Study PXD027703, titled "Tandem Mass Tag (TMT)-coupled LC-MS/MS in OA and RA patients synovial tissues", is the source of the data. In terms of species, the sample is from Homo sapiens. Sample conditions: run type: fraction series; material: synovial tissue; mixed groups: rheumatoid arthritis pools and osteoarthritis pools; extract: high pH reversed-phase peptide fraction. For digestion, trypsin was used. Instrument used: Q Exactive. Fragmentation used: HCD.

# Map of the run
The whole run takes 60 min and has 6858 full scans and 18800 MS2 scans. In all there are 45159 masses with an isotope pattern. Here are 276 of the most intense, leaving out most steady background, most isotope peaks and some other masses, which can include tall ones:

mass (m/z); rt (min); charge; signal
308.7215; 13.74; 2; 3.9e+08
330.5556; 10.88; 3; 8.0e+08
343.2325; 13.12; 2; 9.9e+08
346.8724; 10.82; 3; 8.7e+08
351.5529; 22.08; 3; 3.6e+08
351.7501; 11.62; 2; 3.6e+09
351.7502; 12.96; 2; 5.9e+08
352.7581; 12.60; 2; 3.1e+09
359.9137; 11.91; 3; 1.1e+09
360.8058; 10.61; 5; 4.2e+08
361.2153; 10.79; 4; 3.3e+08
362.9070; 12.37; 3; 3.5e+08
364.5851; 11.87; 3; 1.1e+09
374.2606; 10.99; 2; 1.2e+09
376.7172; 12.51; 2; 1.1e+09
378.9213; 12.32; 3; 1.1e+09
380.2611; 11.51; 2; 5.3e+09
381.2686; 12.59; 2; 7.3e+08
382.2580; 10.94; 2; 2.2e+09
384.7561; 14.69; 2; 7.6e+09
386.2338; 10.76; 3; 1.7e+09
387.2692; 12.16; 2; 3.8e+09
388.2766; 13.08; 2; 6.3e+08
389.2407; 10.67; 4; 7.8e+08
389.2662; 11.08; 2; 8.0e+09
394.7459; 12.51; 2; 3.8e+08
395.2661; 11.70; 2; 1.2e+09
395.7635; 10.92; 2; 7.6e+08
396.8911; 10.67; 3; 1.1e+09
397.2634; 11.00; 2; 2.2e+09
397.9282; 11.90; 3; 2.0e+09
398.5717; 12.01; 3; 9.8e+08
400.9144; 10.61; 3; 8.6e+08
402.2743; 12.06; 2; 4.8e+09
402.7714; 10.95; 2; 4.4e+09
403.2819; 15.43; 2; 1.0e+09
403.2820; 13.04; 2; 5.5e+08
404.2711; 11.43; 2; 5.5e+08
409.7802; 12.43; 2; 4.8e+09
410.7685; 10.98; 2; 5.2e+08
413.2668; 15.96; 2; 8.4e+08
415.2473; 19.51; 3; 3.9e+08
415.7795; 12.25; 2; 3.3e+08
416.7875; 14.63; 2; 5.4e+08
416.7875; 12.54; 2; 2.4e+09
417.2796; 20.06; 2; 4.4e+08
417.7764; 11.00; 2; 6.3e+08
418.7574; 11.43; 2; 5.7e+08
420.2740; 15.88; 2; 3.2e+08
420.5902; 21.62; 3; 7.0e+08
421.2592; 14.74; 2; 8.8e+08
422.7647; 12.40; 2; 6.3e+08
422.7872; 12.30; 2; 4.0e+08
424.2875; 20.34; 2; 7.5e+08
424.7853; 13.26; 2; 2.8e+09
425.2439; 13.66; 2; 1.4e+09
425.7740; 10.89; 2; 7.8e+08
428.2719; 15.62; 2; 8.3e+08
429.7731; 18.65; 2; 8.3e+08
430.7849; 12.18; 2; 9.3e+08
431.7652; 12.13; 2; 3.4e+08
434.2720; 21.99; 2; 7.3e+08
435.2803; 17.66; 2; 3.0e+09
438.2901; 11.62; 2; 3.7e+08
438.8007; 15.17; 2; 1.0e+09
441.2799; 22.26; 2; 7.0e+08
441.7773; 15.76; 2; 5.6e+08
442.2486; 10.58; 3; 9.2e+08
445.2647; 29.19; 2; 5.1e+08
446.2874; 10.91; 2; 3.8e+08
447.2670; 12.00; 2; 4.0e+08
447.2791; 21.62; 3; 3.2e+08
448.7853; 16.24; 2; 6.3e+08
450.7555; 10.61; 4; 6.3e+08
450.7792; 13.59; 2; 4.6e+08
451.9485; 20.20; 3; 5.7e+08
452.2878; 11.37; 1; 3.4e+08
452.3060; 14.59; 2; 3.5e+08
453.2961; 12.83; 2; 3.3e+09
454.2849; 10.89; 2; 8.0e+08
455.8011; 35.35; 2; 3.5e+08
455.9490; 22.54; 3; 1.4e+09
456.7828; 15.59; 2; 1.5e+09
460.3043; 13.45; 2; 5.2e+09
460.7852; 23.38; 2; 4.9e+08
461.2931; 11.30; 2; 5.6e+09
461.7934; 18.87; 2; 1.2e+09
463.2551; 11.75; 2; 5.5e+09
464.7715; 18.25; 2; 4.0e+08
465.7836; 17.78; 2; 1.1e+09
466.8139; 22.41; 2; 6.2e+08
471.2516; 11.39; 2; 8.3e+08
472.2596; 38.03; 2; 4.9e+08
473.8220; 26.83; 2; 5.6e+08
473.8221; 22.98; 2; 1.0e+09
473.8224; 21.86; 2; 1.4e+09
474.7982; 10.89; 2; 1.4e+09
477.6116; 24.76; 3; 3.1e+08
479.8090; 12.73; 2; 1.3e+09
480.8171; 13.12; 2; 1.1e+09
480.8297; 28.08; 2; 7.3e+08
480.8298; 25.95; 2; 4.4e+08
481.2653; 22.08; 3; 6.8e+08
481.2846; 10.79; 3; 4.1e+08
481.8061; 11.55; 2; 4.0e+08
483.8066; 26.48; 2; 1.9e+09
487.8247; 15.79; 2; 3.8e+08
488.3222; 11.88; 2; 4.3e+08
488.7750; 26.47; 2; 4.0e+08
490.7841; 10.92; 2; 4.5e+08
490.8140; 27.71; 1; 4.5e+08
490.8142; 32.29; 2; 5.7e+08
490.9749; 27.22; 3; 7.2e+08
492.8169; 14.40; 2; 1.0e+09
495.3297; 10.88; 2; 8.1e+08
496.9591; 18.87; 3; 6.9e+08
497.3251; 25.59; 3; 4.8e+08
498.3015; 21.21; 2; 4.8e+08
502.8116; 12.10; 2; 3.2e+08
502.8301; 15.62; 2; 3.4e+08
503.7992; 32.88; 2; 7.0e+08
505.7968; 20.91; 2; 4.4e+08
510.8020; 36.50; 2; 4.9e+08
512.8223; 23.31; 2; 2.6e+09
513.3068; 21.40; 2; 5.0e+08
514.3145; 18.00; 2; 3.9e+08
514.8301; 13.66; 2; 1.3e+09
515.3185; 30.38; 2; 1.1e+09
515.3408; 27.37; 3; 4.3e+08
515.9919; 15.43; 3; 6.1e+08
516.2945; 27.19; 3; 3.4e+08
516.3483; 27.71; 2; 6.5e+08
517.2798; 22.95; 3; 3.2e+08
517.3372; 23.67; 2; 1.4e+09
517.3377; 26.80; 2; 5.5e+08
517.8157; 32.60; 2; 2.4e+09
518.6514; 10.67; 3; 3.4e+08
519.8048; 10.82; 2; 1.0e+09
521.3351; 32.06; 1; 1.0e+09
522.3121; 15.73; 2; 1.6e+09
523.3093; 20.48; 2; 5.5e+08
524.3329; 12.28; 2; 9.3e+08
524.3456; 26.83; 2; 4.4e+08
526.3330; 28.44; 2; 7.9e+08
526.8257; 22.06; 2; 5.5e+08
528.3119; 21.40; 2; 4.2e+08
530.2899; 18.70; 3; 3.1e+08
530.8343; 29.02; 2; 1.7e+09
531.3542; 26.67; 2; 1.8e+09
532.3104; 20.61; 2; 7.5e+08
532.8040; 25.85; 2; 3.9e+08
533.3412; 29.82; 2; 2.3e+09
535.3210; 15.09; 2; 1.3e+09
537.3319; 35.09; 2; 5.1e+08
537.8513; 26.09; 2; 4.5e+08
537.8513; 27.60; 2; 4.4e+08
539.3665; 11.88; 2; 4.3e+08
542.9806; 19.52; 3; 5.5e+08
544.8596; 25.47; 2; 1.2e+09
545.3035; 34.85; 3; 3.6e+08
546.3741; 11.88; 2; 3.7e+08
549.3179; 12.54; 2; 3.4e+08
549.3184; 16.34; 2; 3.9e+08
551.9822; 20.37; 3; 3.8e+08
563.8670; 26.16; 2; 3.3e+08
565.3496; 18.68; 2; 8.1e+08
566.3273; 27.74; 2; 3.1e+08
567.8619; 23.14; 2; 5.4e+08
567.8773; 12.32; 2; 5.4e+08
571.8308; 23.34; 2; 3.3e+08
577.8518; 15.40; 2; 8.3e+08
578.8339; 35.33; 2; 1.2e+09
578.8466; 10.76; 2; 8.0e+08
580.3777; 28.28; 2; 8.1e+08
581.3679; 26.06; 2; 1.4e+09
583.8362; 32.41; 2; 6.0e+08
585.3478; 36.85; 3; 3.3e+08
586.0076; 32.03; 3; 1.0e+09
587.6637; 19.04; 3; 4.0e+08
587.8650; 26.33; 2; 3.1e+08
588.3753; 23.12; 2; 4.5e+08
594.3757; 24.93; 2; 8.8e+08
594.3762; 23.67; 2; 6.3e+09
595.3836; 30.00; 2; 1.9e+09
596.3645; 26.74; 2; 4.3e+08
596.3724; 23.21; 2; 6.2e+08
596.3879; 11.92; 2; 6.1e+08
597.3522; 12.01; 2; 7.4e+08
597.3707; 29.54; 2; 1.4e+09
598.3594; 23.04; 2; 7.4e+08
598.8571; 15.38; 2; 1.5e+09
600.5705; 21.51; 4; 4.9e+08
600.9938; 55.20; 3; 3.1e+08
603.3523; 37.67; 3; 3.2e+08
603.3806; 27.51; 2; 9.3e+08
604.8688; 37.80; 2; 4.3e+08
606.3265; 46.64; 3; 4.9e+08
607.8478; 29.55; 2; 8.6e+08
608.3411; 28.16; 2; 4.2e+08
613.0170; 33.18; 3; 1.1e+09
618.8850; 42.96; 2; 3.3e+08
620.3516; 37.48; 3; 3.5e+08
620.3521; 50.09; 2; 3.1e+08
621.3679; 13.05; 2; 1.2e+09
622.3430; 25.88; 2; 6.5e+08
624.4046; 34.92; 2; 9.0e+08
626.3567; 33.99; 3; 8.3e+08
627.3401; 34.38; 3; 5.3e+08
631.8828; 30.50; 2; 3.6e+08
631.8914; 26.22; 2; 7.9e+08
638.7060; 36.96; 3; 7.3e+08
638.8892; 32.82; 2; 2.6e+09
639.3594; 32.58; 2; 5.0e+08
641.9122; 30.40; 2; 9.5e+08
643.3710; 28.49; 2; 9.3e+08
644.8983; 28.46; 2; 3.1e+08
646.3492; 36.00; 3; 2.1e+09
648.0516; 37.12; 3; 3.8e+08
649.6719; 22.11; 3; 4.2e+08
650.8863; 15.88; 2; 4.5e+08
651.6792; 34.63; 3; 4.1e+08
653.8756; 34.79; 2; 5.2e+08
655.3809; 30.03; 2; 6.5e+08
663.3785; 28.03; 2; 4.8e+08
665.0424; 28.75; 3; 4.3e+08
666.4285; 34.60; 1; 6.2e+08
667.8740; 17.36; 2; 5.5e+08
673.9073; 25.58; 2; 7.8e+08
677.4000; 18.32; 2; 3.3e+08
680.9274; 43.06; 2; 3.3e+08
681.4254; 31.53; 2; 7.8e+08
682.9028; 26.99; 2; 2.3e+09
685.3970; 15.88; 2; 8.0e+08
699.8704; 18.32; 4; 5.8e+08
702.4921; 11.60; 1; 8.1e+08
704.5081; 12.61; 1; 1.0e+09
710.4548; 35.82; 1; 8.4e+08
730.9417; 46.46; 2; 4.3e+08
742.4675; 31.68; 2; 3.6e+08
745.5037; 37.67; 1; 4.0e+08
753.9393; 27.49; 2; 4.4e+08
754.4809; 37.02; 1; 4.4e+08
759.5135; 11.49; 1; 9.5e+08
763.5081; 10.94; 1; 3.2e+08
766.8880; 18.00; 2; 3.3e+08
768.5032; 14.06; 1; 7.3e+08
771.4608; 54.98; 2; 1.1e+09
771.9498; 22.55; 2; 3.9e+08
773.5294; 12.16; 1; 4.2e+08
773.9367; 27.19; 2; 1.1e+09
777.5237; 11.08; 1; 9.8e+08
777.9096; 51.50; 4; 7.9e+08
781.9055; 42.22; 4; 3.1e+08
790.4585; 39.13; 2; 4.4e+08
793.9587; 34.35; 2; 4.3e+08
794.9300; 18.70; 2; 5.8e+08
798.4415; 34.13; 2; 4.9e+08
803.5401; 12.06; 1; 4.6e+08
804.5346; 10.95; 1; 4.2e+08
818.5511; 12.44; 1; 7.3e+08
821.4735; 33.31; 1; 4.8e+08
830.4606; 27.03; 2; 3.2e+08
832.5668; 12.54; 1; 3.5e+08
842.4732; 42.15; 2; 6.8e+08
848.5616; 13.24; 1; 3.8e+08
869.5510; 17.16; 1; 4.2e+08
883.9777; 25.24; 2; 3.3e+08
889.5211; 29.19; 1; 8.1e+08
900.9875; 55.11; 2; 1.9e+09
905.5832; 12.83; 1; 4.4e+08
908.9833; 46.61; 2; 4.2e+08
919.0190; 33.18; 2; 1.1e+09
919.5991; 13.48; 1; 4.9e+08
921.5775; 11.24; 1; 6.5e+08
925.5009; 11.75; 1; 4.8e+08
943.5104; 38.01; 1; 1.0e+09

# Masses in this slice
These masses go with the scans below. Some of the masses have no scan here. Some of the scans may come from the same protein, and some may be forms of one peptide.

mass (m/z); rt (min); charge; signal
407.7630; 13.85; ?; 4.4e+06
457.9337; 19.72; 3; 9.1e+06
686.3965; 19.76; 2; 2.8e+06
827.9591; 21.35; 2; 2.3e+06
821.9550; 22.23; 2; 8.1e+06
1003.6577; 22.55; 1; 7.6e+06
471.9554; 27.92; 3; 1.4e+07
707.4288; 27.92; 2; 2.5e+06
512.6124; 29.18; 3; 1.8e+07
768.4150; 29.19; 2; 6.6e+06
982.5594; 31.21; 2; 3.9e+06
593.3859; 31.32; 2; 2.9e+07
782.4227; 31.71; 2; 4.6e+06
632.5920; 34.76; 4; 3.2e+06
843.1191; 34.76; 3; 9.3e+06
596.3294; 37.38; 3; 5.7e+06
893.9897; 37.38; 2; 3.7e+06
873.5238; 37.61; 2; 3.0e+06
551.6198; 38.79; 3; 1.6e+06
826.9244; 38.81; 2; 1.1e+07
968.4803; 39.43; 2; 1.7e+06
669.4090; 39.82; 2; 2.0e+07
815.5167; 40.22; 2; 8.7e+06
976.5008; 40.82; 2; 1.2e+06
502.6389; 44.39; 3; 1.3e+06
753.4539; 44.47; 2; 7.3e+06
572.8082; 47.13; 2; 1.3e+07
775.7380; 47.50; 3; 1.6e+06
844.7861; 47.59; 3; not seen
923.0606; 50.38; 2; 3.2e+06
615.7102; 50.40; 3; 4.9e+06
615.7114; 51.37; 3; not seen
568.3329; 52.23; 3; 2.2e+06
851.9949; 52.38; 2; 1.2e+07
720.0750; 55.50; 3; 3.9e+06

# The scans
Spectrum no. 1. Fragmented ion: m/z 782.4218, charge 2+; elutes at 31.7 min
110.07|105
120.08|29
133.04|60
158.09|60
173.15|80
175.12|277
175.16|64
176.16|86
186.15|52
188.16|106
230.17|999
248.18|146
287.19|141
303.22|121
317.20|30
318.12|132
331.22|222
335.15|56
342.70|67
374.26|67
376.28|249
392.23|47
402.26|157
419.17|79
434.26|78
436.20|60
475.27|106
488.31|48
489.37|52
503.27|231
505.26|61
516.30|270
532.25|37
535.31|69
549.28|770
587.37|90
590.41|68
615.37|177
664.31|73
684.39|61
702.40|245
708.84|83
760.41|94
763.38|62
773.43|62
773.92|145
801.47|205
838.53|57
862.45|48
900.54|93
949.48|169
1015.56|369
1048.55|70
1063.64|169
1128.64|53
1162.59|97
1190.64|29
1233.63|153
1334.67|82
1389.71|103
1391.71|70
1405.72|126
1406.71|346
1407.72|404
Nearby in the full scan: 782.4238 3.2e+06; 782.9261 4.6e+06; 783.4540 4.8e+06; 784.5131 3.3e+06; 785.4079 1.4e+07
Peptide: (tmt)-TANVSVVDLTC(cam)R
Reliability: 99%
Source protein: Glyceraldehyde-3-phosphate dehydrogenase (GAPDH, P04406)
Fragment matches: 230.17 -> whole tag, 549.28 -> y4, 1015.56 -> b8, 175.12 -> y1, 516.30 -> b3, 702.40 -> b5, 331.22 -> b1, 801.47 -> b6, 615.37 -> b4, 949.48 -> y8, 402.26 -> b2, 1233.63 -> y11, 773.92 -> parent-NH3++, 318.12 -> y2-NH3, 303.22 -> a1, 1389.71 -> b11, 1162.59 -> y10, 900.54 -> b7, 587.37 -> a4, 419.17 -> y3-NH3, 664.31 -> y5, 1048.55 -> y9, 374.26 -> a2, 763.38 -> y6, 684.39 -> b5-H2O, 436.20 -> y3, 158.09 -> y1-NH3, 133.04 -> imm. C(cam), 335.15 -> y2, 1128.64 -> b9, 488.31 -> a3, 862.45 -> y7, 532.25 -> y4-NH3

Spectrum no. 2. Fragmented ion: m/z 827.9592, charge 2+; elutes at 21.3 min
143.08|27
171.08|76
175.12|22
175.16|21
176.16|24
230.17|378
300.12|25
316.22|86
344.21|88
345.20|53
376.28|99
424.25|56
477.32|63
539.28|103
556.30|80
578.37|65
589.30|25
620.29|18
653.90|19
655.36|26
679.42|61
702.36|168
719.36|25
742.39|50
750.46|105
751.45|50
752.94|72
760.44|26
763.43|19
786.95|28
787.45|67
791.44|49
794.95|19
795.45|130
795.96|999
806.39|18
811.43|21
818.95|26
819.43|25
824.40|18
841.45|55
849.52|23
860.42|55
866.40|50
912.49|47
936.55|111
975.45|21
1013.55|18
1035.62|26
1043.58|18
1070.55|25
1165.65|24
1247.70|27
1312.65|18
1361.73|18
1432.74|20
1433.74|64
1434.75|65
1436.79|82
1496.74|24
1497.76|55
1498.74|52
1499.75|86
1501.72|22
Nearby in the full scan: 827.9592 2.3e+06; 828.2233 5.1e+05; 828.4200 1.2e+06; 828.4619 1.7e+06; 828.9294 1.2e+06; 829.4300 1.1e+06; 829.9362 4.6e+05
Peptide: (tmt)-NM(ox)EVSVATTTK(tmt)
Reliability: 99%
Source protein: Apolipoprotein B-100 (APOB, P04114)
Fragment matches: 230.17 -> whole tag, 936.55 -> y7, 750.46 -> y5, 376.28 -> y1, 344.21 -> b1, 316.22 -> a1, 578.37 -> y3, 477.32 -> y2, 679.42 -> y4, 742.39 -> b5-CH4SO, 1247.70 -> y10-CH4SO, 655.36 -> b4-CH4SO, 1035.62 -> y8, 818.95 -> parent-H2O++, 819.43 -> parent-NH3++, 719.36 -> b4, 849.52 -> y6, 806.39 -> b5, 620.29 -> b3, 1013.55 -> b8-CH4SO

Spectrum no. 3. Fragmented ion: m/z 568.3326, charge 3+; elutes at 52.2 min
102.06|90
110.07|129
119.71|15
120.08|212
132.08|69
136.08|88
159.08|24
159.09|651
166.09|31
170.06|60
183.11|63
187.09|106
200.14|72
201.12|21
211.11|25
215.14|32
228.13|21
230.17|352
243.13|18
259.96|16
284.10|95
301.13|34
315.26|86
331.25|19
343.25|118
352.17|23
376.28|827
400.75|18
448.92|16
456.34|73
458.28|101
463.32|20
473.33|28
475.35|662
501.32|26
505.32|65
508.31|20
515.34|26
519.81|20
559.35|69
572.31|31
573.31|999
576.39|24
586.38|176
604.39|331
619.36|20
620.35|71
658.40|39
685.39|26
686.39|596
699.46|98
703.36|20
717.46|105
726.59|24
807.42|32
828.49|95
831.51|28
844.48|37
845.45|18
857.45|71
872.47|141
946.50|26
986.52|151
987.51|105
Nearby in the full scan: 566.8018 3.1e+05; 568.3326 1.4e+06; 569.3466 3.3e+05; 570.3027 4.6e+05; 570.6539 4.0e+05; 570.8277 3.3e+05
Peptide: (tmt)-IDDIWNLEVK(tmt)
Reliability: 99%
Source protein: Apolipoprotein B-100 (APOB, P04114)
Fragment matches: 573.31 -> b3, 376.28 -> y1, 475.35 -> y2, 159.09 -> imm. W, 686.39 -> b4, 230.17 -> whole tag, 604.39 -> y3, 586.38 -> y3-H2O, 986.52 -> b6, 872.47 -> b5, 343.25 -> b1, 717.46 -> y4, 458.28 -> b2, 699.46 -> y4-H2O, 102.06 -> imm. E, 315.26 -> a1, 200.14 -> NL-CO internal, 658.40 -> a4, 844.48 -> a5, 301.13 -> WN internal, 215.14 -> LE-CO internal, 228.13 -> NL internal, 243.13 -> LE internal

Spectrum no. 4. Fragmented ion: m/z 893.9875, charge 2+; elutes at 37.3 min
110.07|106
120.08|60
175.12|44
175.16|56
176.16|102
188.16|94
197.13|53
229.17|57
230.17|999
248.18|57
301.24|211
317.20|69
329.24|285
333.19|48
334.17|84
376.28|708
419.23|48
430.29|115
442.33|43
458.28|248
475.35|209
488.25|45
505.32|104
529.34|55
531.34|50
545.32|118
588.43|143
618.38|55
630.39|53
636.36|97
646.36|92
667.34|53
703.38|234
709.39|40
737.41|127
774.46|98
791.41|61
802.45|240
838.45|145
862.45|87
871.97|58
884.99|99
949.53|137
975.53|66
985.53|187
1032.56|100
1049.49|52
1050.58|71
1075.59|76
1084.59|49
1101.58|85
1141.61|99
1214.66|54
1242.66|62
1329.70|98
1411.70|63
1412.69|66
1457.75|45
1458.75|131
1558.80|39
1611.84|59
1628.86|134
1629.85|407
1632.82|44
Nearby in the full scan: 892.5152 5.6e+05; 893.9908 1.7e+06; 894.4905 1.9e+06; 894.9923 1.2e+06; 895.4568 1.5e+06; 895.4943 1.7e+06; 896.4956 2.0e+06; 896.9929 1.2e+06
Peptide: (tmt)-VESTGVFTTMEK(tmt)
Reliability: 99%
Source protein: Glyceraldehyde-3-phosphate dehydrogenase (GAPDH, P04406)
Fragment matches: 230.17 -> whole tag, 376.28 -> y1, 329.24 -> b1, 458.28 -> b2, 802.45 -> b6, 703.38 -> b5, 301.24 -> a1, 985.53 -> y6, 838.45 -> y5, 949.53 -> b7, 1458.75 -> y11, 737.41 -> y4, 545.32 -> b3, 430.29 -> a2, 505.32 -> y2, 1032.56 -> b8-H2O, 884.99 -> parent-H2O++, 1141.61 -> y8, 1329.70 -> y10, 774.46 -> a6, 636.36 -> y3, 646.36 -> b4, 1050.58 -> b8, 1412.69 -> b11 isotope, 1411.70 -> b11, 1242.66 -> y9, 120.08 -> imm. F, 1084.59 -> y7

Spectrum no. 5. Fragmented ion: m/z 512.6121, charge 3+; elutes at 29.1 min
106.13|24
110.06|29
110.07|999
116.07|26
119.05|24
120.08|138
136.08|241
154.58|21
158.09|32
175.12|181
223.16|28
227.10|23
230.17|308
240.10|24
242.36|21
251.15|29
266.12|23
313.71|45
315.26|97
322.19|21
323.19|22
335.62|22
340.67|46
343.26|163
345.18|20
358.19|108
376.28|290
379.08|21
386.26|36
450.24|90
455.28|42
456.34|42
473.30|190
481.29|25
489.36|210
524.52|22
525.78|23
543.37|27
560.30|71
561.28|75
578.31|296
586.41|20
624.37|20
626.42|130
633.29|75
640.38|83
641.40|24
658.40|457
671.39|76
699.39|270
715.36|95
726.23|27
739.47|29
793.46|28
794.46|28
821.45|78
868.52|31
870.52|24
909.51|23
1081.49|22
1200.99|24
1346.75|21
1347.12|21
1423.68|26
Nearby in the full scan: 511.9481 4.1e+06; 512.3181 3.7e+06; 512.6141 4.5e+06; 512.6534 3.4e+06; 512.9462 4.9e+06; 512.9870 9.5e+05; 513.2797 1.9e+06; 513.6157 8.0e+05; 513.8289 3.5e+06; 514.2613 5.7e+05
Peptide: (tmt)-IISDYHQQFR
Reliability: 99%
Source protein: Apolipoprotein B-100 (APOB, P04114)
Fragment matches: 110.07 -> imm. H, 658.40 -> b4, 230.17 -> whole tag, 578.31 -> y4, 136.08 -> imm. Y, 175.12 -> y1, 343.26 -> b1, 120.08 -> imm. F, 358.19 -> y5++, 315.26 -> a1, 715.36 -> y5, 450.24 -> y3, 640.38 -> b4-H2O, 821.45 -> b5, 561.28 -> y4-NH3, 560.30 -> y4-H2O, 456.34 -> b2, 158.09 -> y1-NH3, 794.46 -> a5 isotope, 793.46 -> a5, 543.37 -> b3, 266.12 -> HQ internal, 322.19 -> y2

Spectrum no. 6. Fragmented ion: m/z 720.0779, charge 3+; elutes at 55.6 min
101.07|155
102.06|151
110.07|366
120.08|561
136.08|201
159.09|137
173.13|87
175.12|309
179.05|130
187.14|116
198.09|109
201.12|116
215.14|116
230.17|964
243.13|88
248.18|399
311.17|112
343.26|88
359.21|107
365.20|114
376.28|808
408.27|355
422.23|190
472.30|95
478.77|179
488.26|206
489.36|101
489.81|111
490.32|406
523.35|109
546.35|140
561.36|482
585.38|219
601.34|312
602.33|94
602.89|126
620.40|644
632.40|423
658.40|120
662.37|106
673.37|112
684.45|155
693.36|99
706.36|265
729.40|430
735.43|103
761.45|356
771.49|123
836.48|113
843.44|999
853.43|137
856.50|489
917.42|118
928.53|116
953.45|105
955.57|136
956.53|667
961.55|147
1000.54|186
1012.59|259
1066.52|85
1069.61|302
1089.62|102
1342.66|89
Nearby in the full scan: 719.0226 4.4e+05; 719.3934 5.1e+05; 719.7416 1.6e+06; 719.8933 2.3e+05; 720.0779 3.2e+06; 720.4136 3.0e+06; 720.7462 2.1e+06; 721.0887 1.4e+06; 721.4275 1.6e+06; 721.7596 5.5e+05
Peptide: (tmt)-EELQNLIQSLEAANK(tmt)
Reliability: 99%
Source protein: COMM domain-containing protein 8 (COMMD8, Q9NX08)
Fragment matches: 843.44 -> b5, 230.17 -> whole tag, 376.28 -> y1, 956.53 -> b6, 561.36 -> y3, 729.40 -> b4, 632.40 -> y4, 490.32 -> y2, 761.45 -> y5, 601.34 -> b3, 1069.61 -> b7, 488.26 -> b2, 101.07 -> imm. Q, 102.06 -> imm. E, 961.55 -> y7, 201.12 -> SL internal, 215.14 -> EL-CO internal, 928.53 -> a6, 359.21 -> b1, 1089.62 -> y8, 243.13 -> EL internal, 173.13 -> SL-CO internal

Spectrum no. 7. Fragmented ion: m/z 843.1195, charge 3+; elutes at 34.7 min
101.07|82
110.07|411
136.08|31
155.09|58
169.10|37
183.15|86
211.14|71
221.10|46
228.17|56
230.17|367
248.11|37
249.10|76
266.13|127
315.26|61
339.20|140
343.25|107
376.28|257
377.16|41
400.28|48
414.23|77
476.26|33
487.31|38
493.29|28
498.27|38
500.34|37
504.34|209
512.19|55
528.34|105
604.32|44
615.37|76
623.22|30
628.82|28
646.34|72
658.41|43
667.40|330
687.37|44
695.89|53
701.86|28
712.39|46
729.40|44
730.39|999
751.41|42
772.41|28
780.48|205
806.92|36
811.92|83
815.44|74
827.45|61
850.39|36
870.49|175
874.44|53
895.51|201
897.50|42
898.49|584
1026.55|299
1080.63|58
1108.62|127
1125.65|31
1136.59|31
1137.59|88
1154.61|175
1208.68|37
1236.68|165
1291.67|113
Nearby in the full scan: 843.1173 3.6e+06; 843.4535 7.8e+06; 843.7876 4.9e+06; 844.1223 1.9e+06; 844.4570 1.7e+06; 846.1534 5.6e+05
Peptide: (tmt)-LGQSDPAPLQHQMDIYQK(tmt)
Reliability: 99%
Source protein: Transketolase (TKT, P29401)
Fragment matches: 730.39 -> b5, 898.49 -> b7, 110.07 -> imm. H, 230.17 -> whole tag, 667.40 -> y3, 1026.55 -> y6, 376.28 -> y1, 504.34 -> y2, 780.48 -> y4, 895.51 -> y5, 870.49 -> a7, 1154.61 -> y7, 1236.68 -> b10, 339.20 -> PLQ internal, 1108.62 -> b9, 266.13 -> QH internal, 1291.67 -> y8, 343.25 -> b1, 528.34 -> b3, 1137.59 -> y7-NH3, 183.15 -> PL-CO internal, 101.07 -> imm. Q, 615.37 -> b4, 815.44 -> y11++, 646.34 -> y8++, 211.14 -> PL internal, 827.45 -> b6, 315.26 -> a1, 1080.63 -> a9, 512.19 -> HQMD internal, 874.44 -> b14++, 400.28 -> b2, 712.39 -> b5-H2O, 604.32 -> PLQHQ internal, 687.37 -> b11++, 751.41 -> b12++, 487.31 -> y2-NH3, 1208.68 -> a10, 500.34 -> a3, 169.10 -> PA internal, 806.92 -> y11-NH3++, 476.26 -> PLQH internal, 136.08 -> imm. Y, 1136.59 -> y7-H2O, 701.86 -> y9-NH3++

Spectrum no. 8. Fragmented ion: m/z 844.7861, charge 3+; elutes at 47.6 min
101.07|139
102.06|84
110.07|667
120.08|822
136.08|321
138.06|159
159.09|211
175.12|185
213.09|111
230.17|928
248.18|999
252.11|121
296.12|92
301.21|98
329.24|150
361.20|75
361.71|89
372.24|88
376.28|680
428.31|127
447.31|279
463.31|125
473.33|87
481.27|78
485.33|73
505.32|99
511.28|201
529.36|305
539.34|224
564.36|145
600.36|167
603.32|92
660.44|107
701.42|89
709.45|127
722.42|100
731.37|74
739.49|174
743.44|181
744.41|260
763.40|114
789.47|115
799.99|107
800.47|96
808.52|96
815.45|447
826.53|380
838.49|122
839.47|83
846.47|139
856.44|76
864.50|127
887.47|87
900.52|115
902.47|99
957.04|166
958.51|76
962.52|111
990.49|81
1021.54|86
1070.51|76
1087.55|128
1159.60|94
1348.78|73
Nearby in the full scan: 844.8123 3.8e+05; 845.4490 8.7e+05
Peptide: (tmt)-NHLQLEGLFFTN(deam)GEHTSK(tmt) via the M+1 peak
Reliability: 70%
Runners-up: (tmt)-NHLQLEGLFFTNGEHTSK(tmt) via the M+2 peak (10%); anything else (20%)
Source protein: Apolipoprotein B-100 (APOB, P04114), if the peptide is right
Fragment matches, assuming the first: 230.17 -> whole tag, 120.08 -> imm. F, 376.28 -> y1, 110.07 -> imm. H, 511.28 -> b7++, 564.36 -> y3, 101.07 -> imm. Q, 463.31 -> y2, 722.42 -> b4, 361.71 -> b4++, 701.42 -> y4, 887.47 -> y6, 102.06 -> imm. E, 481.27 -> b2

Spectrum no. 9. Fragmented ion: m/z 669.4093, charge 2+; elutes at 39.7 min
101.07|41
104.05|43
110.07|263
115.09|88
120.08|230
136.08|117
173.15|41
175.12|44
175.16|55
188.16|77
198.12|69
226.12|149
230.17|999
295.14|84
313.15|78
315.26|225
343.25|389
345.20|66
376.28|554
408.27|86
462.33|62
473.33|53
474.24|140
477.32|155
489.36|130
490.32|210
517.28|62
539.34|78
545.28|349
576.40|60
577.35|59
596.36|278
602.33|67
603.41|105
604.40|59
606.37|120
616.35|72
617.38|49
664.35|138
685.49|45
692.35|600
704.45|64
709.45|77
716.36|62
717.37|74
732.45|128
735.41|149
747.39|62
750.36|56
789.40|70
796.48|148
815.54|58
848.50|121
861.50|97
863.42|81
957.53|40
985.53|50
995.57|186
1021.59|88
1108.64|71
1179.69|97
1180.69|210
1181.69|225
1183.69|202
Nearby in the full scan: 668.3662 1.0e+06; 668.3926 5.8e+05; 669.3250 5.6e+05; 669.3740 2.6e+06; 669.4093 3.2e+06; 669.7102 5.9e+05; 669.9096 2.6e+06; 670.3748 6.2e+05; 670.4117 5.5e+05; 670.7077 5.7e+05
Peptide: (tmt)-LFLEETK(tmt)
Reliability: 99%
Source protein: Apolipoprotein B-100 (APOB, P04114)
Fragment matches: 230.17 -> whole tag, 376.28 -> y1, 343.25 -> b1, 120.08 -> imm. F, 315.26 -> a1, 490.32 -> b2, 995.57 -> y6, 477.32 -> y2, 735.41 -> y4, 732.45 -> b4, 848.50 -> y5, 606.37 -> y3, 603.41 -> b3, 861.50 -> b5, 704.45 -> a4, 462.33 -> a2

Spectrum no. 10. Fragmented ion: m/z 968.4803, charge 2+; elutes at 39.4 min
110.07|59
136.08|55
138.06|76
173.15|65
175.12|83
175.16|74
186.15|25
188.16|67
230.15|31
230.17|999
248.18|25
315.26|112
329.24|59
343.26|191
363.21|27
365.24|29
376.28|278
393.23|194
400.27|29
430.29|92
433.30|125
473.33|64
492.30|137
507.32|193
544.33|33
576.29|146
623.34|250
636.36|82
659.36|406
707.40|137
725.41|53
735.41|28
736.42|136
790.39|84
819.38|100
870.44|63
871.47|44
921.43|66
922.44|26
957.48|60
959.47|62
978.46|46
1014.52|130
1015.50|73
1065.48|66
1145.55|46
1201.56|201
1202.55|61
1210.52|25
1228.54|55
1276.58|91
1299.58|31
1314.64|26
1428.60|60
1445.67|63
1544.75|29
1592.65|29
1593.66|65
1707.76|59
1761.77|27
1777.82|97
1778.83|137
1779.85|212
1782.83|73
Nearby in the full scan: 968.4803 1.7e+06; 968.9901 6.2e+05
Peptide: (tmt)-LSNDMMGSYAEMK(tmt) via the M+1 peak
Reliability: 99%
Source protein: Apolipoprotein B-100 (APOB, P04114)
Fragment matches: 230.17 -> whole tag, 659.36 -> b4, 376.28 -> y1, 507.32 -> y2, 343.26 -> b1, 707.40 -> y4, 1014.52 -> y7, 315.26 -> a1, 430.29 -> b2, 1276.58 -> y9, 790.39 -> b5, 636.36 -> y3, 921.43 -> b6, 1065.48 -> b8, 870.44 -> y5, 959.47 -> parent-NH3++, 957.48 -> y6, 136.08 -> imm. Y, 1228.54 -> b9, 978.46 -> b7, 1145.55 -> y8, 544.33 -> b3, 1299.58 -> b10, 1210.52 -> b9-H2O

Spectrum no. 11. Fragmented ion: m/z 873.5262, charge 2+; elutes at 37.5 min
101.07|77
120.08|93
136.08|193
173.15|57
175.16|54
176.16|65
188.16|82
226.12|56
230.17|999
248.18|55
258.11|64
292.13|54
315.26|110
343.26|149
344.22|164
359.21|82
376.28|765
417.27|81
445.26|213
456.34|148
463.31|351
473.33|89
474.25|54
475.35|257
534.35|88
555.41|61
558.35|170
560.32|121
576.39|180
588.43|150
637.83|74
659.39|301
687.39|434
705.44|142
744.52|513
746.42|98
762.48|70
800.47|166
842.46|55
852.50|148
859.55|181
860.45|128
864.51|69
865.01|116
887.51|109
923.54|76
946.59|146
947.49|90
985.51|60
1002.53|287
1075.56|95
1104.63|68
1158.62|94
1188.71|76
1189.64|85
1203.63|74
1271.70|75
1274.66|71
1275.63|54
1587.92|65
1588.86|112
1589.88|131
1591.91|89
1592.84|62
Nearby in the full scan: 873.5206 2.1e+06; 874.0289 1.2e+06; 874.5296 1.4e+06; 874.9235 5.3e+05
Peptide: (tmt)-NTLELSN(deam)GVIVK(tmt)
Reliability: 99%
Source protein: Apolipoprotein B-100 (APOB, P04114)
Fragment matches: 230.17 -> whole tag, 376.28 -> y1, 744.52 -> y5, 687.39 -> b4, 659.39 -> a4, 1002.53 -> b7, 475.35 -> y2, 445.26 -> b2, 859.55 -> y6, 558.35 -> b3, 800.47 -> b5, 344.22 -> b1, 588.43 -> y3, 946.59 -> y7, 865.01 -> parent-NH3++, 887.51 -> b6, 1158.62 -> b9, 417.27 -> a2, 1188.71 -> y9, 1271.70 -> b10, 985.51 -> b7-NH3

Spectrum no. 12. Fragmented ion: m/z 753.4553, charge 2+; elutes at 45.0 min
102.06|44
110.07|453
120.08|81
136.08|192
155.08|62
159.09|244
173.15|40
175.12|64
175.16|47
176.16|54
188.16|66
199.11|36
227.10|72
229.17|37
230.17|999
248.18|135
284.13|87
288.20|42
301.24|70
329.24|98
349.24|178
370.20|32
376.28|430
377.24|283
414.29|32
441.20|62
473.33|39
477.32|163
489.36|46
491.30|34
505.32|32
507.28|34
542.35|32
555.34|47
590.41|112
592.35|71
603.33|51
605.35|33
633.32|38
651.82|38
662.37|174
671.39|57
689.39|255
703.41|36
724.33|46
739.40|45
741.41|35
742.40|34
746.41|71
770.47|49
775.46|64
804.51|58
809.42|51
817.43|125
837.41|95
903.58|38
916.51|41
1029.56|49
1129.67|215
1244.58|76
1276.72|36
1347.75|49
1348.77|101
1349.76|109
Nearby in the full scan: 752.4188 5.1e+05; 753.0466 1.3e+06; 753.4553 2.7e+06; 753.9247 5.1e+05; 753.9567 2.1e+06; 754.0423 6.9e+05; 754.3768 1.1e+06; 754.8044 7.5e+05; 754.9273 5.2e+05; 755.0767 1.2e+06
Peptide: (tmt)-FPEVDVLTK(tmt)
Reliability: 99%
Source protein: Apolipoprotein B-100 (APOB, P04114)
Fragment matches: 230.17 -> whole tag, 376.28 -> y1, 377.24 -> b1, 1129.67 -> y8, 349.24 -> a1, 477.32 -> y2, 817.43 -> b5, 590.41 -> y3, 120.08 -> imm. F, 441.20 -> PEVD internal, 804.51 -> y5, 603.33 -> b3, 102.06 -> imm. E, 916.51 -> b6, 903.58 -> y6

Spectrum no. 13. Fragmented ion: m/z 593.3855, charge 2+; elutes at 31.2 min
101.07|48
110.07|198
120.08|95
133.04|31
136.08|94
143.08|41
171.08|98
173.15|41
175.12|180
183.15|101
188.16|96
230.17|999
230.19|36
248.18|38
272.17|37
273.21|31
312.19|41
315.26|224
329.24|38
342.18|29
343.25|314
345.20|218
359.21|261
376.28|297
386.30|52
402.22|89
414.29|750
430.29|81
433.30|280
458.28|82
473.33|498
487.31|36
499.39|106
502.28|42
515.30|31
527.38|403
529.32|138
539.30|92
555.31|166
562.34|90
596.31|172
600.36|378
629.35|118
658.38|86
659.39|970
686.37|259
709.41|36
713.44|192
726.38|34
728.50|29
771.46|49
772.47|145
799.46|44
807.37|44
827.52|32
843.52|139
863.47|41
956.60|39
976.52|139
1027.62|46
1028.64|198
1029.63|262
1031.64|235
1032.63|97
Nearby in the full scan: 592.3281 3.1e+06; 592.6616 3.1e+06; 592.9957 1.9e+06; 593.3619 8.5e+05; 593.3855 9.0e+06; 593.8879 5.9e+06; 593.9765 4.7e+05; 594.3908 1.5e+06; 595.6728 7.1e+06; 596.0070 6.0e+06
Peptide: (tmt)-LAIPEGK(tmt)
Reliability: 85%
Runners-up: anything else (15%)
Source protein: Apolipoprotein B-100 (APOB, P04114)
Fragment matches: 230.17 -> whole tag, 659.39 -> y4, 414.29 -> b2, 527.38 -> b3, 343.25 -> b1, 376.28 -> y1, 433.30 -> y2, 315.26 -> a1, 772.47 -> y5, 843.52 -> y6, 499.39 -> a3, 562.34 -> y3, 386.30 -> a2

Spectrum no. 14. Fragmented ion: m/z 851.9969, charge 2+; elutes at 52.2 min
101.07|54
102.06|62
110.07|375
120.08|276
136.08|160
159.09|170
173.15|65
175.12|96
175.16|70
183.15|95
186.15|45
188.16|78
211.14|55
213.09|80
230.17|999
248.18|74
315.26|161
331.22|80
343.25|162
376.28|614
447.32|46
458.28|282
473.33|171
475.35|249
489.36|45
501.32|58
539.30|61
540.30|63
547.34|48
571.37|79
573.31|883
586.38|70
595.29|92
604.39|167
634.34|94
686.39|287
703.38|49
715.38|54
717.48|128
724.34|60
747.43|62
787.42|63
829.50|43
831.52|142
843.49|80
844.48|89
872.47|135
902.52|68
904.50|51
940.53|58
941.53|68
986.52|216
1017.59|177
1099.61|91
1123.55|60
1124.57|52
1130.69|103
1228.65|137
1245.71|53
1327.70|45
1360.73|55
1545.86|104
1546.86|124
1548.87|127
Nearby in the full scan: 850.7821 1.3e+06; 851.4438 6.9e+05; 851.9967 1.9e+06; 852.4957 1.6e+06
The same neutral mass as scan 3, at another charge and at about the same time. Recurring here: scan 3's b3, b4, b5, b6, y1, y2, y3 and y4.
Peptide: (tmt)-IDDIWNLEVK(tmt)
Reliability: 99%
Source protein: Apolipoprotein B-100 (APOB, P04114)
Fragment matches: 230.17 -> whole tag, 573.31 -> b3, 376.28 -> y1, 686.39 -> b4, 458.28 -> b2, 475.35 -> y2, 986.52 -> b6, 1017.59 -> y6, 159.09 -> imm. W, 604.39 -> y3, 343.25 -> b1, 315.26 -> a1, 831.52 -> y5, 1228.65 -> b8, 872.47 -> b5, 717.48 -> y4, 1130.69 -> y7, 1099.61 -> b7, 844.48 -> a5, 843.49 -> parent-NH3++, 586.38 -> y3-H2O, 102.06 -> imm. E, 1360.73 -> y9, 1245.71 -> y8, 1327.70 -> b9

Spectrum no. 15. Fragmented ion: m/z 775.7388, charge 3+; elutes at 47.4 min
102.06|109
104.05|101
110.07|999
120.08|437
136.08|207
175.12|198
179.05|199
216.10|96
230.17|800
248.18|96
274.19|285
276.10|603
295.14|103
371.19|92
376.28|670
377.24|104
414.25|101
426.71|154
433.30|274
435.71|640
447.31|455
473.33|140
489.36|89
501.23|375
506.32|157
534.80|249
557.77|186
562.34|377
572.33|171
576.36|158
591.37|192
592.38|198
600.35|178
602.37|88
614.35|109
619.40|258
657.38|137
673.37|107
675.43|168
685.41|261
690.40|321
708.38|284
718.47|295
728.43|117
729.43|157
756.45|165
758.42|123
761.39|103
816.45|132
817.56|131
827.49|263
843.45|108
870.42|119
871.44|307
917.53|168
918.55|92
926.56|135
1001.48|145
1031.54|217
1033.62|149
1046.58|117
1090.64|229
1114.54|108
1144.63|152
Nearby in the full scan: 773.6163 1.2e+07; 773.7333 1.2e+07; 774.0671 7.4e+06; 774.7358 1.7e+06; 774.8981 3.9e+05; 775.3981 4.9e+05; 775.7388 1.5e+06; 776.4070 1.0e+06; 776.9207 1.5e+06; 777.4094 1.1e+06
Peptide: (tmt)-TEHGSEMLFFGNAIEGK(tmt)
Reliability: 99%
Source protein: Apolipoprotein B-100 (APOB, P04114)
Fragment matches: 110.07 -> imm. H, 230.17 -> whole tag, 376.28 -> y1, 435.71 -> b6++, 120.08 -> imm. F, 562.34 -> y3, 501.23 -> b7++, 433.30 -> y2, 557.77 -> b8++, 917.53 -> y7, 675.43 -> y4, 426.71 -> b6-H2O++, 870.42 -> b6, 1046.58 -> y8-H2O, 102.06 -> imm. E, 1114.54 -> b8, 104.05 -> imm. M, 371.19 -> b5++

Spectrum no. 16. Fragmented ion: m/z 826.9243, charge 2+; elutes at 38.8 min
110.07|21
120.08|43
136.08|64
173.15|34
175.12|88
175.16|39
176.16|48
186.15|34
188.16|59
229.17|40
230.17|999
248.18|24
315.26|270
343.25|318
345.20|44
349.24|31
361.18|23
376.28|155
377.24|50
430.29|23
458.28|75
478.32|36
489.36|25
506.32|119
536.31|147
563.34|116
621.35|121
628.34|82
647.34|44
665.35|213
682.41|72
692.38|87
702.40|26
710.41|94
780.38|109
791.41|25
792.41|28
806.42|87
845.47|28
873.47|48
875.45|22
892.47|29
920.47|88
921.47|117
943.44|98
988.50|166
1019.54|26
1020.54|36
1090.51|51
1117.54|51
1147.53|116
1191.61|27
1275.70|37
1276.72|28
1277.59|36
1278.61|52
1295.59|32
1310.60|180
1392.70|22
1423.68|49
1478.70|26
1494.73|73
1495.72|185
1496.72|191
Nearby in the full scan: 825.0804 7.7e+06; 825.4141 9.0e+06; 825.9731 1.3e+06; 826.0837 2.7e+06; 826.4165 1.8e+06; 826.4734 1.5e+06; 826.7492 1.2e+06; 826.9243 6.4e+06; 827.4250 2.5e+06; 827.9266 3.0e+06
Peptide: (tmt)-IYGFYDEC(cam)K(tmt)
Reliability: 99%
Source protein: Serine/threonine-protein phosphatase PP1-alpha catalytic subunit (PPP1CA, P62136) (or a close relative)
Fragment matches: 230.17 -> whole tag, 343.25 -> b1, 315.26 -> a1, 665.35 -> y3, 1310.60 -> y8, 988.50 -> b6, 376.28 -> y1, 536.31 -> y2, 506.32 -> b2, 1147.53 -> y7, 563.34 -> b3, 780.38 -> y4, 943.44 -> y5, 710.41 -> b4, 682.41 -> a4, 136.08 -> imm. Y, 1117.54 -> b7, 1090.51 -> y6, 873.47 -> b5, 647.34 -> y3-H2O, 120.08 -> imm. F, 478.32 -> a2, 1277.59 -> b8, 845.47 -> a5

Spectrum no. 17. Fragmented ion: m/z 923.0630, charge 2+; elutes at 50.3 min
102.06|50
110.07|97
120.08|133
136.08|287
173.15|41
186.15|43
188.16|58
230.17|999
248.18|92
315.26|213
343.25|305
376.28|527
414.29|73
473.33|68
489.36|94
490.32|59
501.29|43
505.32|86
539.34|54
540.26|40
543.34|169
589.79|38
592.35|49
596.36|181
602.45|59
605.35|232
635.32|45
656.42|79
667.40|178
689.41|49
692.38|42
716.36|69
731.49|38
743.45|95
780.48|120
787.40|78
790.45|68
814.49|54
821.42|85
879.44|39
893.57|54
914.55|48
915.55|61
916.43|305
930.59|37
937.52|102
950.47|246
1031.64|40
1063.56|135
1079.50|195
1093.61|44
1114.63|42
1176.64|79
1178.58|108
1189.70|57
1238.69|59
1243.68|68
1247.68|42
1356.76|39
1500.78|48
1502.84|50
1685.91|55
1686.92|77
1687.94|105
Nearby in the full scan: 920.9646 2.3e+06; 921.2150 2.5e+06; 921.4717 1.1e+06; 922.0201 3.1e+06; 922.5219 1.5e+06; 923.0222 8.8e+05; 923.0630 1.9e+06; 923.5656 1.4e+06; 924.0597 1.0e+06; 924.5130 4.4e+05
Peptide: (tmt)-IAELSATAQEIIK(tmt)
Reliability: 99%
Source protein: Apolipoprotein B-100 (APOB, P04114)
Fragment matches: 230.17 -> whole tag, 376.28 -> y1, 343.25 -> b1, 315.26 -> a1, 543.34 -> b3, 743.45 -> b5, 489.36 -> y2, 656.42 -> b4, 414.29 -> b2, 1243.68 -> b10, 602.45 -> y3, 1189.70 -> y9, 814.49 -> b6, 102.06 -> imm. E, 914.55 -> parent-NH3++, 1114.63 -> b9, 1031.64 -> y7, 1356.76 -> b11, 731.49 -> y4, 930.59 -> y6
Likely also present: (tmt)-IFDSEEILAGYK(tmt) (2+), giving 539.34 -> y2, 596.36 -> y3, 605.35 -> b3, 667.40 -> y4, 692.38 -> b4, 780.48 -> y5, 821.42 -> b5, 893.57 -> y6, 950.47 -> b6, 1063.56 -> b7, 1176.64 -> b8, 1238.69 -> y9, 1247.68 -> b9, 1500.78 -> y11

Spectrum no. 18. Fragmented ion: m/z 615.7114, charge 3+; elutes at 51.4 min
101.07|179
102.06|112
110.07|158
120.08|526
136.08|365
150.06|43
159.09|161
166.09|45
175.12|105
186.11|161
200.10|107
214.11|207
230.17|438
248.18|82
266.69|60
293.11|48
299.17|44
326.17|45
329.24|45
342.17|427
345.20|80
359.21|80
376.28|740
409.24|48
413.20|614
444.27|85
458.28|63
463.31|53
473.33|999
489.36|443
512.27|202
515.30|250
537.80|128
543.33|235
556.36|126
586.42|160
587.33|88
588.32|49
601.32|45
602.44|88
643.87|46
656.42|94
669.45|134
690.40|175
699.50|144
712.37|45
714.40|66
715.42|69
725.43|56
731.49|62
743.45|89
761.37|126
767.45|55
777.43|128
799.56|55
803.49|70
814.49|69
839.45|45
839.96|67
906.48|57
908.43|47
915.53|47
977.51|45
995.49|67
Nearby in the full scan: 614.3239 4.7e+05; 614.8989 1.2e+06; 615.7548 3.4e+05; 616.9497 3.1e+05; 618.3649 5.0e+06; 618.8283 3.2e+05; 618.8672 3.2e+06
Same neutral mass as scan 17, in a different charge state. The peaks in common include that scan's b3, b4, b5, b6, y1, y2, y3 and y4.
Peptide: (tmt)-IAELSATAQEIIK(tmt)
Reliability: 99%
Source protein: Apolipoprotein B-100 (APOB, P04114)
Fragment matches: 376.28 -> y1, 489.36 -> y2, 230.17 -> whole tag, 543.33 -> b3, 101.07 -> imm. Q, 102.06 -> imm. E, 656.42 -> b4, 743.45 -> b5, 602.44 -> y3, 814.49 -> b6, 731.49 -> y4, 725.43 -> b5-H2O, 915.53 -> b7

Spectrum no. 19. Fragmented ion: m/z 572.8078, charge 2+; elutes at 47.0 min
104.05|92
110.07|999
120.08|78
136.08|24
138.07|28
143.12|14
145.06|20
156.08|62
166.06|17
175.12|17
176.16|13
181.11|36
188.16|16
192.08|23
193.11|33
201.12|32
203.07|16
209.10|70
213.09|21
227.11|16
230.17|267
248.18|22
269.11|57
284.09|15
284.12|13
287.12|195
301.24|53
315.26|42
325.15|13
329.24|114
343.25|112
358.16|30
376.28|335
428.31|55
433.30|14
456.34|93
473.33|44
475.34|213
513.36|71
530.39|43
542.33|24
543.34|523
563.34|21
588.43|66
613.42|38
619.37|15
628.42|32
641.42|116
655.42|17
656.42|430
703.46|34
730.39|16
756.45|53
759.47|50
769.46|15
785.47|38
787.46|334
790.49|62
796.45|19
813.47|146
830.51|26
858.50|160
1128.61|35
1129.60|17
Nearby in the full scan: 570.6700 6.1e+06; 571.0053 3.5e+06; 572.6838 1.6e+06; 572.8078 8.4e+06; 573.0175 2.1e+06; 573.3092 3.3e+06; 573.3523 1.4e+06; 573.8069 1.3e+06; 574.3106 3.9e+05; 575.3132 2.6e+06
Peptide: (tmt)-VVDLMAHM
Reliability: 98%
Source protein: Glyceraldehyde-3-phosphate dehydrogenase (GAPDH, P04406)
Fragment matches: 110.07 -> imm. H, 543.34 -> b3, 656.42 -> b4, 787.46 -> b5, 230.17 -> whole tag, 287.12 -> y2, 858.50 -> b6, 329.24 -> b1, 104.05 -> imm. M, 209.10 -> AH internal, 269.11 -> y2-H2O, 428.31 -> b2, 301.24 -> a1, 759.47 -> a5, 181.11 -> AH-CO internal, 628.42 -> a4, 358.16 -> y3, 830.51 -> a6

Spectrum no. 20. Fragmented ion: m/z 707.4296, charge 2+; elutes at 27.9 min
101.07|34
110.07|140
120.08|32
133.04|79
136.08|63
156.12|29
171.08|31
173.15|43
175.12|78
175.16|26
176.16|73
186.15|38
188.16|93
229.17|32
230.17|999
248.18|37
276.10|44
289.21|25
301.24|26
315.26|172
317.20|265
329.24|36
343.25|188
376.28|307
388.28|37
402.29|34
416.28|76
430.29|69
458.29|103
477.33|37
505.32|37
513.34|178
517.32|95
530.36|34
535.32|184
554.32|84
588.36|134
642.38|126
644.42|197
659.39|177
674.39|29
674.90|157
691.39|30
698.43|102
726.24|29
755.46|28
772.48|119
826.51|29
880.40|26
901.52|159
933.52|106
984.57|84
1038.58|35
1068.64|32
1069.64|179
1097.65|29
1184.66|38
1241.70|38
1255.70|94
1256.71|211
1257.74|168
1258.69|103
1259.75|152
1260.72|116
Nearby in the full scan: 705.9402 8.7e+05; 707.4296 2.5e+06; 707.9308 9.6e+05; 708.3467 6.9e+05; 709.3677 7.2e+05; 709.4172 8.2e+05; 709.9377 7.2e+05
Peptide: (tmt)-SISAALEHK(tmt)
Reliability: 99%
Source protein: Apolipoprotein B-100 (APOB, P04114)
Fragment matches: 230.17 -> whole tag, 376.28 -> y1, 317.20 -> b1, 513.34 -> y2, 659.39 -> b5, 901.52 -> b7, 110.07 -> imm. H, 588.36 -> b4, 642.38 -> y3, 772.48 -> b6, 698.43 -> parent-H2O++, 517.32 -> b3, 984.57 -> y7, 430.29 -> b2, 1038.58 -> b8, 402.29 -> a2, 826.51 -> y5, 1097.65 -> y8, 755.46 -> y4, 289.21 -> a1

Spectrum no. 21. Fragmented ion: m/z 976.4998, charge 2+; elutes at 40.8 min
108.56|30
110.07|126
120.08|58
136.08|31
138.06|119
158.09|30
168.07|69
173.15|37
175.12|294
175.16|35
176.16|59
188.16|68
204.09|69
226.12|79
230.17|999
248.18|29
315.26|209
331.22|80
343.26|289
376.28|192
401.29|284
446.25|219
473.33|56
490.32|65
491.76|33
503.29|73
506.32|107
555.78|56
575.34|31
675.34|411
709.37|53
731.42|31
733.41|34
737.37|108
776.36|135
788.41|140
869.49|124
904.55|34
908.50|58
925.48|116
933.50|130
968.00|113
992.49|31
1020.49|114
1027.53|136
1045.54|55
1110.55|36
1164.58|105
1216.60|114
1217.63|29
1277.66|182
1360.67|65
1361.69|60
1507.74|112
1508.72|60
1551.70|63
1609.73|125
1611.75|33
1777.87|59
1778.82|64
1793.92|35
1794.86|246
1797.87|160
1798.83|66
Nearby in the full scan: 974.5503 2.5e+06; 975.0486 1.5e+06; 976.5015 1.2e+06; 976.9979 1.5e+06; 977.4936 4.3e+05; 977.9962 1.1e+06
Peptide: (tmt)-IC(cam)GDIHGQYYDLLR
Reliability: 99%
Source protein: Serine/threonine-protein phosphatase PP1-alpha catalytic subunit (PPP1CA, P62136) (or a close relative)
Fragment matches: 230.17 -> whole tag, 675.34 -> b4, 175.12 -> y1, 343.26 -> b1, 401.29 -> y3, 315.26 -> a1, 1277.66 -> y10, 788.41 -> b5, 1027.53 -> y8, 776.36 -> b11++, 110.07 -> imm. H, 1609.73 -> y13, 925.48 -> b6, 968.00 -> parent-NH3++, 1164.58 -> y9, 503.29 -> b2, 1551.70 -> b11, 1777.87 -> b13, 555.78 -> b8++, 1110.55 -> b8, 491.76 -> b7++, 136.08 -> imm. Y, 158.09 -> y1-NH3

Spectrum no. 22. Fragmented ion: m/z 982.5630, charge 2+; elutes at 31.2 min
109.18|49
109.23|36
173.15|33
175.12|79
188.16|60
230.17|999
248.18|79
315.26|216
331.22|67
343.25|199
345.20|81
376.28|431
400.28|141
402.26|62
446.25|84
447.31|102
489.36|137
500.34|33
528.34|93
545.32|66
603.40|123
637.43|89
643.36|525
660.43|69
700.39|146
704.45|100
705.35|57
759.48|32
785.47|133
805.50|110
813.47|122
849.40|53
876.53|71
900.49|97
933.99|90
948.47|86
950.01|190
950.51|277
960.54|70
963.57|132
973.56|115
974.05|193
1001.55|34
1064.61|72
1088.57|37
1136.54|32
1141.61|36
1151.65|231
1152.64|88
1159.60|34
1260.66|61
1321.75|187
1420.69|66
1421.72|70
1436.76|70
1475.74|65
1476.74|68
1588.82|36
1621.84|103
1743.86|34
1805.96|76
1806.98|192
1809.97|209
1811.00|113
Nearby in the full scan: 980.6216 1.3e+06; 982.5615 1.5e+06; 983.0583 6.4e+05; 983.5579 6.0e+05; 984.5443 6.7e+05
Peptide: (tmt)-IGQDGISTSATTNLK(tmt)
Reliability: 99%
Source protein: Apolipoprotein B-100 (APOB, P04114)
Fragment matches: 230.17 -> whole tag, 643.36 -> b4, 376.28 -> y1, 1151.65 -> y9, 315.26 -> a1, 343.25 -> b1, 974.05 -> parent-NH3++, 1321.75 -> y11, 700.39 -> b5, 400.28 -> b2, 489.36 -> y2, 785.47 -> a6, 963.57 -> y7, 603.40 -> y3, 813.47 -> b6, 973.56 -> parent-H2O++, 805.50 -> y5, 1621.84 -> y14, 704.45 -> y4, 900.49 -> b7, 528.34 -> b3, 1064.61 -> y8, 876.53 -> y6, 1436.76 -> y12, 1476.74 -> b13 isotope, 1475.74 -> b13, 1260.66 -> b11, 1088.57 -> b9, 1141.61 -> b10-H2O, 1588.82 -> b14, 1001.55 -> b8, 1159.60 -> b10, 500.34 -> a3

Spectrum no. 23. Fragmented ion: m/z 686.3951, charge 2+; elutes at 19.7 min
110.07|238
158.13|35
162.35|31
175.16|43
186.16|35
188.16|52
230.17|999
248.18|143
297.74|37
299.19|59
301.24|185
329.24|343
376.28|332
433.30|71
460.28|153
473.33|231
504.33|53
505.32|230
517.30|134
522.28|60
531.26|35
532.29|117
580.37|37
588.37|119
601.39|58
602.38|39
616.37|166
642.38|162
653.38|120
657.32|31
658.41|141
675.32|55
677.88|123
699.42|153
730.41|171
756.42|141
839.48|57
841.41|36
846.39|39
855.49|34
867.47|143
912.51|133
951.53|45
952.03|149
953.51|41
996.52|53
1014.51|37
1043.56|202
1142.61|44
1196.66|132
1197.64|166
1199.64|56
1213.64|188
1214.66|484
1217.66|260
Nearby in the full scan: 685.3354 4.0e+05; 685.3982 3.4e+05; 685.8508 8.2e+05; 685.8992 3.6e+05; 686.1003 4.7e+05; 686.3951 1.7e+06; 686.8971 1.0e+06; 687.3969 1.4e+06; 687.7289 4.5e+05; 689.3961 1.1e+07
Peptide: (tmt)-VMGVNHEK(tmt)
Reliability: 99%
Source protein: Glyceraldehyde-3-phosphate dehydrogenase (GAPDH, P04406)
Fragment matches: 230.17 -> whole tag, 329.24 -> b1, 376.28 -> y1, 110.07 -> imm. H, 505.32 -> y2, 1043.56 -> y7, 301.24 -> a1, 730.41 -> b5, 616.37 -> b4, 642.38 -> y3, 460.28 -> b2, 867.47 -> b6, 756.42 -> y4, 517.30 -> b3, 912.51 -> y6, 677.88 -> parent-NH3++, 588.37 -> a4, 522.28 -> y7++, 839.48 -> a6, 996.52 -> b7, 855.49 -> y5

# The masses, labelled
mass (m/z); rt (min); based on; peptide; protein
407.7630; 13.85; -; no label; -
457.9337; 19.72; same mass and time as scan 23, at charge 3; (tmt)-VMGVNHEK(tmt); GAPDH
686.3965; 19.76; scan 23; (tmt)-VMGVNHEK(tmt); GAPDH
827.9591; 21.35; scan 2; (tmt)-NM(ox)EVSVATTTK(tmt); APOB
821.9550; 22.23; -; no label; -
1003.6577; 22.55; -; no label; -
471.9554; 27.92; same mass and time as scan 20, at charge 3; (tmt)-SISAALEHK(tmt); APOB
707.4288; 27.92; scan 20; (tmt)-SISAALEHK(tmt); APOB
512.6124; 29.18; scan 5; (tmt)-IISDYHQQFR; APOB
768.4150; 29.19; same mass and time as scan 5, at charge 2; (tmt)-IISDYHQQFR; APOB
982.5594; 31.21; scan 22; (tmt)-IGQDGISTSATTNLK(tmt); APOB
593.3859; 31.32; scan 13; (tmt)-LAIPEGK(tmt); APOB
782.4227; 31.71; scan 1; (tmt)-TANVSVVDLTC(cam)R; GAPDH
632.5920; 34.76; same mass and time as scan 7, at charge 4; (tmt)-LGQSDPAPLQHQMDIYQK(tmt); TKT
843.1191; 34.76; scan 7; (tmt)-LGQSDPAPLQHQMDIYQK(tmt); TKT
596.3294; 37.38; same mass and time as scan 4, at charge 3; (tmt)-VESTGVFTTMEK(tmt); GAPDH
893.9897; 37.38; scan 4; (tmt)-VESTGVFTTMEK(tmt); GAPDH
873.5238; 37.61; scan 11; (tmt)-NTLELSN(deam)GVIVK(tmt); APOB
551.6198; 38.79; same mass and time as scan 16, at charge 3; (tmt)-IYGFYDEC(cam)K(tmt); PPP1CA (or a close relative)
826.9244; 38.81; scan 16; (tmt)-IYGFYDEC(cam)K(tmt); PPP1CA (or a close relative)
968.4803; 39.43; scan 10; (tmt)-LSNDMMGSYAEMK(tmt) via the M+1 peak; APOB
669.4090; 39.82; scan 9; (tmt)-LFLEETK(tmt); APOB
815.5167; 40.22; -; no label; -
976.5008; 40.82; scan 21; (tmt)-IC(cam)GDIHGQYYDLLR; PPP1CA (or a close relative)
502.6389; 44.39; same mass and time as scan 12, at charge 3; (tmt)-FPEVDVLTK(tmt); APOB
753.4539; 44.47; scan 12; (tmt)-FPEVDVLTK(tmt); APOB
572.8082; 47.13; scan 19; (tmt)-VVDLMAHM; GAPDH
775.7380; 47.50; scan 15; (tmt)-TEHGSEMLFFGNAIEGK(tmt); APOB
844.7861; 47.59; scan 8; (tmt)-NHLQLEGLFFTN(deam)GEHTSK(tmt) via the M+1 peak (uncertain); APOB, if the peptide is right
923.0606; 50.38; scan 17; (tmt)-IAELSATAQEIIK(tmt); APOB
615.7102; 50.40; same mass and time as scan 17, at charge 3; (tmt)-IAELSATAQEIIK(tmt); APOB
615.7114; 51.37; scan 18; (tmt)-IAELSATAQEIIK(tmt); APOB
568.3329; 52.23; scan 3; (tmt)-IDDIWNLEVK(tmt); APOB
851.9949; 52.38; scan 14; (tmt)-IDDIWNLEVK(tmt); APOB
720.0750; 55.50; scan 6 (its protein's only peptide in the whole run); (tmt)-EELQNLIQSLEAANK(tmt); COMMD8 (rests on one peptide)

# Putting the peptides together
- Scans 1, 4, 19 and 23: 4 peptides of Glyceraldehyde-3-phosphate dehydrogenase (GAPDH, P04406). These scans cover residues 96-107, 132-139, 237-248 and 324-331 of its 335 residues.
- Scans 2, 3, 5, 9, 10, 11, 12, 13, 14, 15, 17, 18, 20 and 22: 12 peptides of Apolipoprotein B-100 (APOB, P04114). These scans cover residues 133-139, 1647-1661, 1738-1750, 1959-1967, 2468-2474, 2837-2853, 2865-2876, 3420-3430, 3538-3547, 3791-3799, 4466-4478 and 4487-4496 of its 4563 residues. Scan 8 may belong here too.
- Scans 16 and 21: 2 peptides of Serine/threonine-protein phosphatase PP1-alpha catalytic subunit (PPP1CA, P62136). These scans cover residues 61-74 and 133-141 of its 330 residues. Each could also come from a close relative.